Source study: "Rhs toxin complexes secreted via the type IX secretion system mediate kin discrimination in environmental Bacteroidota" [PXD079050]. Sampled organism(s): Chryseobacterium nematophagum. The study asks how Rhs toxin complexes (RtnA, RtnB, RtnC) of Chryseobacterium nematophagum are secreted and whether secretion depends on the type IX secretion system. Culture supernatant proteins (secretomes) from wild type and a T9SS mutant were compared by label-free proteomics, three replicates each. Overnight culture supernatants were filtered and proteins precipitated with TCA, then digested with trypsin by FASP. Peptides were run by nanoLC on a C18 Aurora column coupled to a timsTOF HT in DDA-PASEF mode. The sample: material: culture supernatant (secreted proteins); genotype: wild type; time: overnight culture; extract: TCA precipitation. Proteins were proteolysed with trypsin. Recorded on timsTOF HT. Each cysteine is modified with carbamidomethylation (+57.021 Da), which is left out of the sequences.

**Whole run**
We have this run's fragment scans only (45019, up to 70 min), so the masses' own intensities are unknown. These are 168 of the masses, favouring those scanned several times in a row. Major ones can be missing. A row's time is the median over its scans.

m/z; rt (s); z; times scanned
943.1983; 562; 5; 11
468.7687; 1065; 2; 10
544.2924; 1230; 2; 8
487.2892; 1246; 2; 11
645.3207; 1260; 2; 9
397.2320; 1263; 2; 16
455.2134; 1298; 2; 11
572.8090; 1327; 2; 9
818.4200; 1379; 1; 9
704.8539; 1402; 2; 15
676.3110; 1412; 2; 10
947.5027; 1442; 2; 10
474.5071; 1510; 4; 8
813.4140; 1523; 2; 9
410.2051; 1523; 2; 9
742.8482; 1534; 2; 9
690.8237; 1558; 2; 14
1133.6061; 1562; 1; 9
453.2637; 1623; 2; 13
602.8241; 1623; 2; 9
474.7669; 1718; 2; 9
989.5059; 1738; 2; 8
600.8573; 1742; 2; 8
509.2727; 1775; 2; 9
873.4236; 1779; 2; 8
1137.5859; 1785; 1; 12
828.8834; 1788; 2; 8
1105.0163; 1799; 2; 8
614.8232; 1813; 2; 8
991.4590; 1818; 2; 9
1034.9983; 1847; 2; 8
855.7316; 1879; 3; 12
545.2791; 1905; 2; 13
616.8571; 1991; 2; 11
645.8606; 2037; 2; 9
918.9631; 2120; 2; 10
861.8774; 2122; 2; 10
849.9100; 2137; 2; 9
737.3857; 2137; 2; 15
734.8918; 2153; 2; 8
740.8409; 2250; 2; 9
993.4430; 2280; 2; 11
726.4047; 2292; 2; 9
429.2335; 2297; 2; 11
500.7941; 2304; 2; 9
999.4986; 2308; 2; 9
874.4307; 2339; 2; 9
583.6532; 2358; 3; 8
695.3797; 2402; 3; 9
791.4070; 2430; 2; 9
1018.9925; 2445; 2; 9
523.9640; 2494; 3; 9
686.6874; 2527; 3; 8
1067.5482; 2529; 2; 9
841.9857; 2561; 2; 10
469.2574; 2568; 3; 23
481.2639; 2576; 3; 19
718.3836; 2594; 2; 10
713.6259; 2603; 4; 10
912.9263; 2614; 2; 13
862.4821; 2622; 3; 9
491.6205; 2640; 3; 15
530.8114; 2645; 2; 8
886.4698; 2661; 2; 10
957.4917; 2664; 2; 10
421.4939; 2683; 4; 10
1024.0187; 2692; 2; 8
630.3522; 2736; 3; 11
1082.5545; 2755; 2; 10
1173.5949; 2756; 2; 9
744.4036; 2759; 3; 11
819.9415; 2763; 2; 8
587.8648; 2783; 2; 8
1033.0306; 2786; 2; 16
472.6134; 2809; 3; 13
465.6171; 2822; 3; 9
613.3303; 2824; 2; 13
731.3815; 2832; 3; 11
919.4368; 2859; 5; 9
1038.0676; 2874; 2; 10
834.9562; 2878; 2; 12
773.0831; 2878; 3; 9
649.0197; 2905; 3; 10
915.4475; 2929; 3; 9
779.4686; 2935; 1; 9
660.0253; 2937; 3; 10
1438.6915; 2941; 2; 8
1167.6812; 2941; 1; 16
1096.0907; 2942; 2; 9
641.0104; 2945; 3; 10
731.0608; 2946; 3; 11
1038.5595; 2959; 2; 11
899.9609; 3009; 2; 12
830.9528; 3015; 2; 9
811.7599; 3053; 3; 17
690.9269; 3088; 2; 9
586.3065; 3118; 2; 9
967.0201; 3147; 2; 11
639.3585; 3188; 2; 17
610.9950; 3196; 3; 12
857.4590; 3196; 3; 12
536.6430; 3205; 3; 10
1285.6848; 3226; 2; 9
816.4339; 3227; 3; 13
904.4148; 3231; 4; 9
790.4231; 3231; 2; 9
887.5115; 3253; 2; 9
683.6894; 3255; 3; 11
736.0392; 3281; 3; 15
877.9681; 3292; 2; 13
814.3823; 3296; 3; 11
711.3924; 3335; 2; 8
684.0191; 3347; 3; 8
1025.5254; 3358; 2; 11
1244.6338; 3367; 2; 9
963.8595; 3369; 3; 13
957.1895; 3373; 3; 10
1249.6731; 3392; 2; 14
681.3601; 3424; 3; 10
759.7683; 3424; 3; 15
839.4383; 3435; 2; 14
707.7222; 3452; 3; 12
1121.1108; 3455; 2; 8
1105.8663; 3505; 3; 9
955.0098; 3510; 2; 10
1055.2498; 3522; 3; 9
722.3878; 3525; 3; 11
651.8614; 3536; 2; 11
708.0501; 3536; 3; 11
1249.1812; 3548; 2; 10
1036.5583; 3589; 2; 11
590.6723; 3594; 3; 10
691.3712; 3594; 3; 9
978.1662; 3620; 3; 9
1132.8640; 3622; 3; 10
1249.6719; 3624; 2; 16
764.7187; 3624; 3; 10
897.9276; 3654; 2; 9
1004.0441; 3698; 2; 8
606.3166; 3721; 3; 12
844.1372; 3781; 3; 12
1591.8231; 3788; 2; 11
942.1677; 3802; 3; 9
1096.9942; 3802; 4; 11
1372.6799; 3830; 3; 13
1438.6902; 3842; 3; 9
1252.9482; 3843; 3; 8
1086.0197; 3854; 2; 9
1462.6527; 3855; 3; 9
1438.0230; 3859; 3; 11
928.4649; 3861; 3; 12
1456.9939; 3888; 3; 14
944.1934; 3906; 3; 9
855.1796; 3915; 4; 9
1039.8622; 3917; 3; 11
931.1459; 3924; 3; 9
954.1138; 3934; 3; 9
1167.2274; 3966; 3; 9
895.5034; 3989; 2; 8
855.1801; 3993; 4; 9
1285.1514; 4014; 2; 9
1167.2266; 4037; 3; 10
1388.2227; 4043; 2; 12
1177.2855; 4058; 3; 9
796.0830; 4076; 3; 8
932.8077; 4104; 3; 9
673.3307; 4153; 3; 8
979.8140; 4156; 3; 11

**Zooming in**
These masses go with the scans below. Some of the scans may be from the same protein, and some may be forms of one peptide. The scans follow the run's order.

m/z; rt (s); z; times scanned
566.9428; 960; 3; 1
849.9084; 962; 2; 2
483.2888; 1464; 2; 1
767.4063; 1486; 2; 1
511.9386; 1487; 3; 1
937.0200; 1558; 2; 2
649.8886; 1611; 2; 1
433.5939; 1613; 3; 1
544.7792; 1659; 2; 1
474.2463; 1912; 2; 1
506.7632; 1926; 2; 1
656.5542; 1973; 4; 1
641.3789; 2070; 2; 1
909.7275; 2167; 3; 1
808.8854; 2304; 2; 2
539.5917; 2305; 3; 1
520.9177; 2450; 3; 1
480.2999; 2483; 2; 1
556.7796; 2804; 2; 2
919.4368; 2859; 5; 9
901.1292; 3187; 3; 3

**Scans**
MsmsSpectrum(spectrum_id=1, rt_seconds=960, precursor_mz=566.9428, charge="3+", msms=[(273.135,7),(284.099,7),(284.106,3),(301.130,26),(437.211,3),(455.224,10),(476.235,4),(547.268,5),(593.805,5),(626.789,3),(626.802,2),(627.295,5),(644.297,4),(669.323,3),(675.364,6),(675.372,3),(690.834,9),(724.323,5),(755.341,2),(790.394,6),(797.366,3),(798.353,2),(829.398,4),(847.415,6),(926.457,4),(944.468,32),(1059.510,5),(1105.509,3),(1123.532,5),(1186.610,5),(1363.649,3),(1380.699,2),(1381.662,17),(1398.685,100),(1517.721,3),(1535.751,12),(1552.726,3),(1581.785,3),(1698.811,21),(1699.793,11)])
Peak labels: y4 = 476.235, y5 +A = 547.268, y6 +K = 675.364, y7 +D = 790.394, y8 +G = 847.415, y9 +P = 944.468, y11 +KN = 1186.610, y11^2+ = 593.805, y13 +PD = 1398.685, y14 +H = 1535.751, b2 +YH = 301.130, b6 = 755.341, b14 = 1552.726, y8-18 = 829.398, y9-18 = 926.457, y13-18 = 1380.699, y13-17 = 1381.662, y13-18^2+ = 690.834, y14-18 = 1517.721, a2 = 273.135, p = 1698.811, int PDKN = 455.224
Best candidate: YHPDKNPGDKAAEEK
Confidence: 99%

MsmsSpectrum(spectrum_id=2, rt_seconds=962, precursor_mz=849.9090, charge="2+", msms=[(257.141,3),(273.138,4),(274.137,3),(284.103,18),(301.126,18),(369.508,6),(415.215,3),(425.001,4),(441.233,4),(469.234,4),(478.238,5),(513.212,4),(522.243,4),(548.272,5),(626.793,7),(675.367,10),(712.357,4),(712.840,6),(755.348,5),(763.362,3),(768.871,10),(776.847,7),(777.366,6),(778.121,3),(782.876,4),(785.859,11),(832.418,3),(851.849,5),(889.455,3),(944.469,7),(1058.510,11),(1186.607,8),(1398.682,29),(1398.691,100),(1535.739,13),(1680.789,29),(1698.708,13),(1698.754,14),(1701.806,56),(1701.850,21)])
Same neutral mass as scan 1, in a different charge state and at about the same time. Recurring here: that scan's b2, b6, y6, y9, y11, y13 and y14.
Peak labels: y6 = 675.367, y9 +PGD = 944.469, y10 +N = 1058.510, y11 +K = 1186.607, y13 +PD = 1398.682, y14 +H = 1535.739, b2 +YH = 301.126, b4 +PD = 513.212, b6 +KN = 755.348, b14^2+ = 776.847, a2 = 273.138, int HPDK = 478.238
Best candidate: YHPDKNPGDKAAEEK
Confidence: 99%

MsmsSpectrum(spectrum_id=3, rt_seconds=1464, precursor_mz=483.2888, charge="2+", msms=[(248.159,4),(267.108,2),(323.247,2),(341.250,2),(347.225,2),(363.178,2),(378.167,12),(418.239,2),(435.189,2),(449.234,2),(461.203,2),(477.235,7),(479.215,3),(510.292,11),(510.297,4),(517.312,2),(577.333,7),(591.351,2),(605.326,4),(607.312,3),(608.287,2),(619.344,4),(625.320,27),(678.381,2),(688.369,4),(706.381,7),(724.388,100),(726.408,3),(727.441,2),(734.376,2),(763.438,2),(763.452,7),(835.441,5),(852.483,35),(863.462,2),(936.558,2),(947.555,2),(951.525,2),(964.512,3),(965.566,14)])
Peak labels: y2 +TK = 248.159, y3 +V = 347.225, y4 +Y = 510.292, y5 +D = 625.320, y6 +V = 724.388, y7 +K = 852.483, b3 +LKV = 341.250, b5 +DY = 619.344, y5-18 = 607.312, y5-17 = 608.287, y6-18 = 706.381, b3-18 = 323.247, a5 = 591.351, p = 965.566, int VDY = 378.167, int VDYV = 477.235, int DYVT = 479.215
Best candidate: LKVDYVTK
Confidence: 99%

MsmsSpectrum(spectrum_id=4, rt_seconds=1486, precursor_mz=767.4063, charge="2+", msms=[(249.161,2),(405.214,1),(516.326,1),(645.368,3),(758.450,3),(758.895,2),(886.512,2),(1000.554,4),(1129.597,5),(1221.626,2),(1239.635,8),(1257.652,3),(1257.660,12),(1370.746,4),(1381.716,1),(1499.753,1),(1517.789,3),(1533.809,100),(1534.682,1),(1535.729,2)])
Peak labels: y4 = 516.326, y5 +E = 645.368, y6 +L = 758.450, y7 +Q = 886.512, y8 +N = 1000.554, y9 +E = 1129.597, y10 +Q = 1257.652, y11 +I = 1370.746, b3 +YIQ = 405.214, y10-18 = 1239.635, a2 = 249.161, p-17^2+ = 758.895, p = 1533.809
Best candidate: YIQENQLENVKR
Confidence: 99%

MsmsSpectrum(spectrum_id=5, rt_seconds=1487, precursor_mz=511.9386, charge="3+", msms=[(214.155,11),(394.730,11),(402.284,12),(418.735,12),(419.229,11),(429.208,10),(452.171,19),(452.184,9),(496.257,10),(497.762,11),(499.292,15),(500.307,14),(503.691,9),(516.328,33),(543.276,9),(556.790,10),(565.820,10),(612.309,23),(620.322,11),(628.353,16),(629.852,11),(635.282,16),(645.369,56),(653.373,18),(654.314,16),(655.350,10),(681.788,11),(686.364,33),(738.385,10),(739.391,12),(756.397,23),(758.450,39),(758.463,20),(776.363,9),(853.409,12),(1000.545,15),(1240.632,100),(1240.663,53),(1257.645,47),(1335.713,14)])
Same neutral mass as scan 4, in a different charge state and at about the same time. Shared peaks include that scan's y4, y5, y6, y8 and y10.
Peak labels: y3 +VKR = 402.284, y4 +N = 516.328, y5 +E = 645.369, y6 +L = 758.450, y8 +NQ = 1000.545, y10 +QE = 1257.645, b6 = 776.363, y4-17 = 499.292, y5-17 = 628.353, y9-17^2+ = 556.790, y10-17 = 1240.632, y10-18^2+ = 620.322
Best candidate: YIQENQLENVKR
Confidence: 99%

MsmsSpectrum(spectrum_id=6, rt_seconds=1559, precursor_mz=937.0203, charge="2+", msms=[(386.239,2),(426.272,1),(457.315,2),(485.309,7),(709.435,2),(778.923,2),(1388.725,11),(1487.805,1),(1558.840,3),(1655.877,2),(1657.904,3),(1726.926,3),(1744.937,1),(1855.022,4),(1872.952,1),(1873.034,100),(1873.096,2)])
Peak labels: y6 = 709.435, y13 = 1388.725, y14 +V = 1487.805, y15 +A = 1558.840, y16 +V = 1657.904, b4 = 386.239, b5 +V = 485.309, b16 = 1655.877, b17 +A = 1726.926, a5 = 457.315, p = 1873.034, int LIQA = 426.272
Best candidate: SKVAVPSTAHADHLIQAK
Confidence: 90%

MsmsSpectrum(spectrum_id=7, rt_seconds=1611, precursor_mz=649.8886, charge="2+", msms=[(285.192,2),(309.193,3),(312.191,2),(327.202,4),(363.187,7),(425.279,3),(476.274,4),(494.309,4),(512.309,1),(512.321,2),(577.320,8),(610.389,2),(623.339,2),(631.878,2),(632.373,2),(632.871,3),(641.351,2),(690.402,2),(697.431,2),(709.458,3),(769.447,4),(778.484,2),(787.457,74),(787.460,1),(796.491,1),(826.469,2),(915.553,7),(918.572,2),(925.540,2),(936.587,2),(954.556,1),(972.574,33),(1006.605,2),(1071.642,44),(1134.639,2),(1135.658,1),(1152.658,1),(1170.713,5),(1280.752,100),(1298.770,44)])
Peak labels: y3 +SEK = 363.187, y4 +L = 476.274, y5 +T = 577.320, y6 +L = 690.402, y7 +P = 787.457, y8 +K = 915.553, y9 +G = 972.574, y10 +V = 1071.642, y11 +V = 1170.713, b3 +QVV = 327.202, b5 +GK = 512.321, b9 = 936.587, b10^2+ +S = 512.309, b11 +E = 1152.658, y7-18 = 769.447, y9-18 = 954.556, b3-18 = 309.193, b5-18 = 494.309, b9-18 = 918.572, b10-17 = 1006.605, p = 1298.770, int VGK = 285.192, int PLT = 312.191, int PLTL = 425.279, int PLTLSE = 641.351
Best candidate: QVVGKPLTLSEK
Confidence: 99%

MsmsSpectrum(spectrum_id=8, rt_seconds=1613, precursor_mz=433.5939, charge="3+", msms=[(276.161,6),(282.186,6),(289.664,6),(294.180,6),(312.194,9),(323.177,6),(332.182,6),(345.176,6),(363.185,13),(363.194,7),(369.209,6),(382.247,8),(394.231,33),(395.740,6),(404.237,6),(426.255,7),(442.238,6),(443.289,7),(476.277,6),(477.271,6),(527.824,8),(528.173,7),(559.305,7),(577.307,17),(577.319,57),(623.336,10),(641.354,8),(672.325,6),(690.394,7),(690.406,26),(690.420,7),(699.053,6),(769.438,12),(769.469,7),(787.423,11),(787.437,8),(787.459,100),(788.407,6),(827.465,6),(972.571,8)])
Same neutral mass as scan 7, in a different charge state and at about the same time. The peaks in common include that scan's y3, y4, y5, y6, y7 and y9.
Peak labels: y3 +SEK = 363.185, y4 +L = 476.277, y5 +T = 577.319, y6 +L = 690.406, y7 +P = 787.459, y7^2+ = 394.231, y9 +GK = 972.571, y3-18 = 345.176, y5-18 = 559.305, y7-18 = 769.438, int PLT-18 = 294.180, int PLT = 312.194, int VGKP = 382.247, int PLTLSE = 641.354
Best candidate: QVVGKPLTLSEK
Confidence: 99%

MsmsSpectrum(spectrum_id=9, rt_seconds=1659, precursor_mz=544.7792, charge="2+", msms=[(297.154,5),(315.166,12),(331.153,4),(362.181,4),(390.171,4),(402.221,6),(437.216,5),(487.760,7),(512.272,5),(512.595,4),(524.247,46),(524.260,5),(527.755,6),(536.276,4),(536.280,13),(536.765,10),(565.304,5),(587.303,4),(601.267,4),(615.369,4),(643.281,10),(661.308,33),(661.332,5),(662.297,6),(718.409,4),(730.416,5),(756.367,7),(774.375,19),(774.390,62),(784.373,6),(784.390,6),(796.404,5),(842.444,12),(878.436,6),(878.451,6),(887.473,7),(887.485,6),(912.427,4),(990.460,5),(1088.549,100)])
Peak labels: y3 +FN(deam)R = 437.216, y4 +S = 524.247, y5 +H = 661.308, y5^2+ = 331.153, y6 +I = 774.390, y7 +I = 887.473, y8^2+ +S = 487.760, b3 +NSI = 315.166, b5 +IH = 565.304, y6-18 = 756.367, b3-18 = 297.154, p = 1088.549
Best candidate: NSIIHSFN(deam)R
Confidence: 90%

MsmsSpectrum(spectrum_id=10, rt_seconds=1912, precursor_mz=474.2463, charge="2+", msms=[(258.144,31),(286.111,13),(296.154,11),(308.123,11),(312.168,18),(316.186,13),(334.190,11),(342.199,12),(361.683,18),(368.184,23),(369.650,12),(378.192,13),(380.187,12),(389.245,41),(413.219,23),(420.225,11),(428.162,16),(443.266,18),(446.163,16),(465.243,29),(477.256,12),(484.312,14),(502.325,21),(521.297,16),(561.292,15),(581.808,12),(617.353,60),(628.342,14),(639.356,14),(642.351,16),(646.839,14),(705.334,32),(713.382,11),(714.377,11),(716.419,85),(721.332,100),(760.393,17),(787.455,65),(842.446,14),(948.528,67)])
Peak labels: y3 +LEK = 389.245, y4 +I = 502.325, y5 +D = 617.353, y6 +V = 716.419, y7 +A = 787.455, b4 = 446.163, y2-18 = 258.144, y4-18 = 484.312, b4-18 = 428.162, p-18^2+ = 465.243
Best candidate: CAVDILEK
Confidence: 99%

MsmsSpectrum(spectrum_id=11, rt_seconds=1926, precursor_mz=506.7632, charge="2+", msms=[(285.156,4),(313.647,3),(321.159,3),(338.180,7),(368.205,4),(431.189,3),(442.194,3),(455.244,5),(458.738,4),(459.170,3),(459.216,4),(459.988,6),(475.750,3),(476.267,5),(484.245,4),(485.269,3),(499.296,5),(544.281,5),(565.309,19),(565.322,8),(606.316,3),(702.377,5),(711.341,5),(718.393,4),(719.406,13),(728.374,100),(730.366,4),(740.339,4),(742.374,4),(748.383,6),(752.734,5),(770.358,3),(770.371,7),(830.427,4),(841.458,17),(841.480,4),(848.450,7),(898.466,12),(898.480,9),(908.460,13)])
Peak labels: y2 +YR = 338.180, y4 +NI = 565.309, y5 +Y = 728.374, y6 +L = 841.458, y7 +G = 898.480, b3 +NGL = 285.156, y2-17 = 321.159, y5-17 = 711.341, b4-17 = 431.189
Best candidate: NGLYNIYR
Confidence: 99%

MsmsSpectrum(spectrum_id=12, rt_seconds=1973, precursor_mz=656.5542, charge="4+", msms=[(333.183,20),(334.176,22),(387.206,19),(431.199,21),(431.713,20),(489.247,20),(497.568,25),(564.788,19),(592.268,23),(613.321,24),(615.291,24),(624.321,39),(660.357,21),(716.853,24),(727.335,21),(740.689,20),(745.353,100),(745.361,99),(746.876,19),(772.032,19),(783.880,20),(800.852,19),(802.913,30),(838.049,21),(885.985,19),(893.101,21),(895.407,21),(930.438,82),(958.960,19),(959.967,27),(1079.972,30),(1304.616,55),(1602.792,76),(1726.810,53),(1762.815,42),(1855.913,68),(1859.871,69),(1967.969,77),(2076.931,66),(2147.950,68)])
Peak labels: y3 +GEK = 333.183, y11 = 1304.616, y12^2+ +Q = 716.853, y13^2+ +G = 745.353, y14 +I = 1602.792, y15 +C = 1762.815, y16 +P = 1859.871, y16^2+ = 930.438, y17^2+ +G = 958.960, y18 +C = 2076.931, y19 +A = 2147.950
Best candidate: IFTNACGPCIGQWDREGAEKGEK
Confidence: 90%

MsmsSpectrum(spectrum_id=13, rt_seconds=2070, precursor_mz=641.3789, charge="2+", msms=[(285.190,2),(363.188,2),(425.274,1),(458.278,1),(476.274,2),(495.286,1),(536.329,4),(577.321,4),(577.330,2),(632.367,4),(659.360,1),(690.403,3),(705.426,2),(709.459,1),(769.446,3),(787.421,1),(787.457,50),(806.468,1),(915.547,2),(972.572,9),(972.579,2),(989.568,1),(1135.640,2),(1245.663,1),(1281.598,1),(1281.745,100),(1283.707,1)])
Against scan 8, the neutral mass is about 17.02 Da lighter. Recurring here: scan 8's y3, y4, y5, y6, y7 and y9.
Peak labels: y3 +SEK = 363.188, y4 +L = 476.274, y5 +T = 577.321, y6 +L = 690.403, y7 +P = 787.457, y8 +K = 915.547, y8^2+ = 458.278, y9 +G = 972.572, y10^2+ +V = 536.329, b5 = 495.286, b7 +PL = 705.426, b8 +T = 806.468, b11 +LSE = 1135.640, y7-18 = 769.446, b10-17 = 989.568, p-18^2+ = 632.367, p = 1281.745, int VGK = 285.190, int PLTL = 425.274
Best candidate: (pyro)-QVVGKPLTLSEK
Confidence: 99%

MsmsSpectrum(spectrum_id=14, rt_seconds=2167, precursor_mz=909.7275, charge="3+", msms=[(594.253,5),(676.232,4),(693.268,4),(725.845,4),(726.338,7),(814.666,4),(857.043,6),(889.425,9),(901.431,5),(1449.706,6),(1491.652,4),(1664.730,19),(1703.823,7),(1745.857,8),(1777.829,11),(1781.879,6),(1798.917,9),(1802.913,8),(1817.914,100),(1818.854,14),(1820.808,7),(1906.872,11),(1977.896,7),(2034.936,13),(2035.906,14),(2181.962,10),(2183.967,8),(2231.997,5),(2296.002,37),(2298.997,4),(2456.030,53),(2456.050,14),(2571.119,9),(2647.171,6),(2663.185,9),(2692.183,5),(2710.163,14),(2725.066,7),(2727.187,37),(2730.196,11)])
Peak labels: y15 = 1664.730, y16 +I = 1777.829, y16^2+ = 889.425, y17 +E = 1906.872, y18 +A = 1977.896, y19 +G = 2034.936, y20 +M(ox) = 2181.962, y21 +N = 2296.002, y22 +C = 2456.030, y23^3+ +I = 857.043, b6 = 693.268, y21-64 = 2231.997, b6-17 = 676.232, p = 2727.187
Best candidate: GTICNM(ox)GAEIGATTSTFGYDDSMRR
Confidence: 90%

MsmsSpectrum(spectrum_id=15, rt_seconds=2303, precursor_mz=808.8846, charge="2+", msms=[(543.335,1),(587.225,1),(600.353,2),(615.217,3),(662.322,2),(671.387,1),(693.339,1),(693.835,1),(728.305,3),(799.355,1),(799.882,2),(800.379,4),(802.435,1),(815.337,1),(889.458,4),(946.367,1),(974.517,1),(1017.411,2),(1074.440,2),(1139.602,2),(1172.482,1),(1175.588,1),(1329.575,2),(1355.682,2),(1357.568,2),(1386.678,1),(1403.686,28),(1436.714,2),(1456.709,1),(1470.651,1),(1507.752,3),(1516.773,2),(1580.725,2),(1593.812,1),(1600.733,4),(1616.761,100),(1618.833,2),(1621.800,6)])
Peak labels: y4 = 543.335, y5 +G = 600.353, y6 +A = 671.387, y7 +M = 802.435, y8 +S = 889.458, y10 +HI = 1139.602, y12 +TD = 1355.682, y13 +T = 1456.709, b5 = 615.217, b6 +I = 728.305, b7 +S = 815.337, b8 +M = 946.367, b9 +A = 1017.411, b10 +G = 1074.440, b12 +PW = 1357.568, b13 +L = 1470.651, a5 = 587.225, a12 = 1329.575, p-18^2+ = 799.882, p-17^2+ = 800.379, p = 1616.761
Best candidate: CTTDHISMAGPWLK
Confidence: 99%
Likely interfering peptide: VLPMNSGAEAVETAVK/2 at m/z 808.42, with y10 = 974.517, y12 = 1175.588, y14 = 1403.686, y15 = 1516.773

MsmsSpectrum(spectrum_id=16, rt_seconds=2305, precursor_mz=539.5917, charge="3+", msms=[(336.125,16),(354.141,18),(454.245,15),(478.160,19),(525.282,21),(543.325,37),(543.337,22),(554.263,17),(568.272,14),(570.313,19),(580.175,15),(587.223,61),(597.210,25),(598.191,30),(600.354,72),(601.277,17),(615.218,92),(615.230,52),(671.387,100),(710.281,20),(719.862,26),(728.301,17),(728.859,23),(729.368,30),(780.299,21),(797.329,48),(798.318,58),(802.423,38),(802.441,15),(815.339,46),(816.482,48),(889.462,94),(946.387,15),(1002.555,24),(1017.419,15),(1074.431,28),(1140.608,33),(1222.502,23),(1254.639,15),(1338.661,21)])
The same neutral mass as scan 15, in a different charge state and at about the same time. The peaks in common include scan 15's b8, b9, b10, y4, y5, y6, y7 and y8.
Peak labels: y4 = 543.325, y5 +G = 600.354, y6 +A = 671.387, y7 +M = 802.423, y8 +S = 889.462, y9 +I = 1002.555, y10^2+ +H = 570.313, y11 +D = 1254.639, y13^2+ +TT = 728.859, b4 = 478.160, b5 +H = 615.218, b6 +I = 728.301, b7 +S = 815.339, b8 +M = 946.387, b9 +A = 1017.419, b10 +G = 1074.431, y12-17 = 1338.661, y13-18^2+ = 719.862, b5-18 = 597.210, b6-18 = 710.281, b7-18 = 797.329, a5 = 587.223, int TDH = 354.141, int GPWL = 454.245
Best candidate: CTTDHISMAGPWLK
Confidence: 99%

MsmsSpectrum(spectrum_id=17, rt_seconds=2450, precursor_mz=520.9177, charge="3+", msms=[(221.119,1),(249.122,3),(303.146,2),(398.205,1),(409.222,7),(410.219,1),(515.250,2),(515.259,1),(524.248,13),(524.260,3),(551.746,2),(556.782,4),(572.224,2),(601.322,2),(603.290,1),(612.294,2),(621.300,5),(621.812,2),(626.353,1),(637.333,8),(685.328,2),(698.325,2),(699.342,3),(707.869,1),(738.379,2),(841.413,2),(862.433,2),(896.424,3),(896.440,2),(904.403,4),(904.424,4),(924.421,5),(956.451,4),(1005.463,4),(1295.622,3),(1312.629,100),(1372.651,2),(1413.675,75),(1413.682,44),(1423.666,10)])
Peak labels: y3 +SFR = 409.222, y4 +D = 524.248, y5 +L = 637.333, y7 +GF = 841.413, y8 +D = 956.451, y9^2+ +R = 556.782, y10^2+ +E = 621.300, y11 +A = 1312.629, y12 +T = 1413.675, b2 +FT = 249.122, b8 = 924.421, y10-18^2+ = 612.294, y11-17 = 1295.622, a8 = 896.424, p-17^3+ = 515.250
Best candidate: FTAERDGFLDSFR
Confidence: 99%

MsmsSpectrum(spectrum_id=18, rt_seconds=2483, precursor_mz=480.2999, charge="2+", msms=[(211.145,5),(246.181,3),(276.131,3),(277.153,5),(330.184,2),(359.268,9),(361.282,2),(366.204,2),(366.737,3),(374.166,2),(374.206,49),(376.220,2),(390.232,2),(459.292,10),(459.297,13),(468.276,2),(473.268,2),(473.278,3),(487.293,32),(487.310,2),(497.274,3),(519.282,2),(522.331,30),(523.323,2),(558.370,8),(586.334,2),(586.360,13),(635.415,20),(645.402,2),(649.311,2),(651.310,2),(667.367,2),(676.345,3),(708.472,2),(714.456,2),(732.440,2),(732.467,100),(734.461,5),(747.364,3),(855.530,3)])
Peak labels: y2 +VK = 246.181, y3 +L = 359.268, y4 +Y = 522.331, y5 +I = 635.415, y6 +P = 732.467, y6^2+ = 366.737, int IP = 211.145, int IY = 277.153, int PIY = 374.206, int IPIY = 487.293, int PIYLV = 586.360
Best candidate: NIPIYLVK
Confidence: 99%

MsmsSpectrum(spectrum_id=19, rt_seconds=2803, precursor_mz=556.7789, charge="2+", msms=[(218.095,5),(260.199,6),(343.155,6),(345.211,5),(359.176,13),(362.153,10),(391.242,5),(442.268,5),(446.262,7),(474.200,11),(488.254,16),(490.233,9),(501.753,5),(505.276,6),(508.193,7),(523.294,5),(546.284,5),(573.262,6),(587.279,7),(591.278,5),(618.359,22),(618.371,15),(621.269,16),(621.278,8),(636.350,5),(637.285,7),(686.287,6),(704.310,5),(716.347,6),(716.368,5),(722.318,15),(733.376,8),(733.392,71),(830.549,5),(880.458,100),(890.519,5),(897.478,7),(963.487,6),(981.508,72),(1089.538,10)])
Peak labels: y2 +IK = 260.199, y3 +M = 391.242, y4 +N = 505.276, y5 +I = 618.359, y6 +D = 733.392, y7 +F = 880.458, y8 +T = 981.508, b6 = 722.318, y4-17 = 488.254, y6-17 = 716.368, y8-18 = 963.487, b3-18 = 362.153, b6-18 = 704.310, int INM = 359.176, int DINM = 474.200, int FDIN = 490.233
Best candidate: MTFDINMIK
Confidence: 99%

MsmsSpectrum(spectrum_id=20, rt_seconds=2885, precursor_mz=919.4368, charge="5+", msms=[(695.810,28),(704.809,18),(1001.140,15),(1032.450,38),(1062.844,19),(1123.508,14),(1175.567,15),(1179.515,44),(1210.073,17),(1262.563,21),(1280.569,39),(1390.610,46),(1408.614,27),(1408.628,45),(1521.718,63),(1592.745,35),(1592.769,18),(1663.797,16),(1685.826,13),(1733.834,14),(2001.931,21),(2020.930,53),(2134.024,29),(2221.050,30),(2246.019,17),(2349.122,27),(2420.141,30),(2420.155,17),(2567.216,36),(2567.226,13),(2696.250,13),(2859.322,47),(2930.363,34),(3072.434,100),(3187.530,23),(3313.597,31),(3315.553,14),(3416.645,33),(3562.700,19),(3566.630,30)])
Peak labels: nothing assigned
Best candidate: none found

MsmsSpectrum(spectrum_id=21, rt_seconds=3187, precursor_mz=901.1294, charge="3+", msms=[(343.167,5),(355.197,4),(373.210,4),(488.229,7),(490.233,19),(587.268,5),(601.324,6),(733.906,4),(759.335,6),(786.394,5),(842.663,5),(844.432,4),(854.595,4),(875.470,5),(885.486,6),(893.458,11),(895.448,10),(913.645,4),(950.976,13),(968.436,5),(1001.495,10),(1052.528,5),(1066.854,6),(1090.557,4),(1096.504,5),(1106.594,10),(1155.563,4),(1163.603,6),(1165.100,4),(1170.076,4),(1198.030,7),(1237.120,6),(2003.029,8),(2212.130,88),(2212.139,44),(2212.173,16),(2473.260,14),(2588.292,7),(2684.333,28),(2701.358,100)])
Peak labels: y3 +EPK = 373.210, y4 +D = 488.229, y5 +L = 601.324, y14^2+ = 786.394, y16^2+ +TL = 893.458, y17^2+ +D = 950.976, y18^2+ +T = 1001.495, y20 +PI = 2212.130, y21^2+ +N = 1163.603, y22 +F = 2473.260, y22^2+ = 1237.120, y23 +D = 2588.292, b4 = 490.233, b21^2+ = 1165.100, y3-18 = 355.197, p-17^3+ = 895.448, p = 2701.358
Best candidate: LDFNPITDTLTNEAGEQIKLDEPK
Confidence: 90%

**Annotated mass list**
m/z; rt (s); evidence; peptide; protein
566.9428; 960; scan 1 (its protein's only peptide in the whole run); YHPDKNPGDKAAEEK; dnaJ (rests on one peptide)
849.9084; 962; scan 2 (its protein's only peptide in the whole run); YHPDKNPGDKAAEEK; dnaJ (rests on one peptide)
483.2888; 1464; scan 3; LKVDYVTK; Glucokinase (A0A3M7LAY5)
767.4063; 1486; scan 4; YIQENQLENVKR; Glucokinase (A0A3M7LAY5)
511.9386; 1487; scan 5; YIQENQLENVKR; Glucokinase (A0A3M7LAY5)
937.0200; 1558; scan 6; SKVAVPSTAHADHLIQAK; Aconitate hydratase A (A0A3M7LEP3)
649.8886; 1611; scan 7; QVVGKPLTLSEK; Aconitate hydratase A (A0A3M7LEP3)
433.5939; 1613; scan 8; QVVGKPLTLSEK; Aconitate hydratase A (A0A3M7LEP3)
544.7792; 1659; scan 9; NSIIHSFN(deam)R; Aconitate hydratase A (A0A3M7LEP3)
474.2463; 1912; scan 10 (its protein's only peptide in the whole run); CAVDILEK; methylmalonyl-CoA mutase (A0A3M7TDW9) (rests on one peptide)
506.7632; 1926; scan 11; NGLYNIYR; Glucokinase (A0A3M7LAY5)
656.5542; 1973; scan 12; IFTNACGPCIGQWDREGAEKGEK; Aconitate hydratase A (A0A3M7LEP3)
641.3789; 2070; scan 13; (pyro)-QVVGKPLTLSEK; Aconitate hydratase A (A0A3M7LEP3)
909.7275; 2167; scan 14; GTICNM(ox)GAEIGATTSTFGYDDSMRR; Aconitate hydratase A (A0A3M7LEP3)
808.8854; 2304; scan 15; CTTDHISMAGPWLK; Aconitate hydratase A (A0A3M7LEP3)
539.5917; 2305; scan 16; CTTDHISMAGPWLK; Aconitate hydratase A (A0A3M7LEP3)
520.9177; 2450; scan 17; FTAERDGFLDSFR; Aconitate hydratase A (A0A3M7LEP3)
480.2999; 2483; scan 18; NIPIYLVK; Glucokinase (A0A3M7LAY5)
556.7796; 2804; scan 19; MTFDINMIK; Aconitate hydratase A (A0A3M7LEP3)
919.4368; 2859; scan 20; unknown; -
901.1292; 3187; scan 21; LDFNPITDTLTNEAGEQIKLDEPK; Aconitate hydratase A (A0A3M7LEP3)

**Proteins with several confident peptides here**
- Scans 3, 4, 5, 11 and 18: 4 peptides of Glucokinase (D1632_13965, A0A3M7LAY5). These scans cover residues 50-57, 69-80, 215-222 and 325-332 of its 351 residues.
- Scans 6, 7, 8, 9, 12, 13, 14, 15, 16, 17, 19 and 21: 9 peptides of Aconitate hydratase A (D1632_00970, A0A3M7LEP3). These scans cover residues 1-9, 24-35, 84-101, 249-273, 399-411, 418-449, 480-503 and 567-580 of its 756 residues.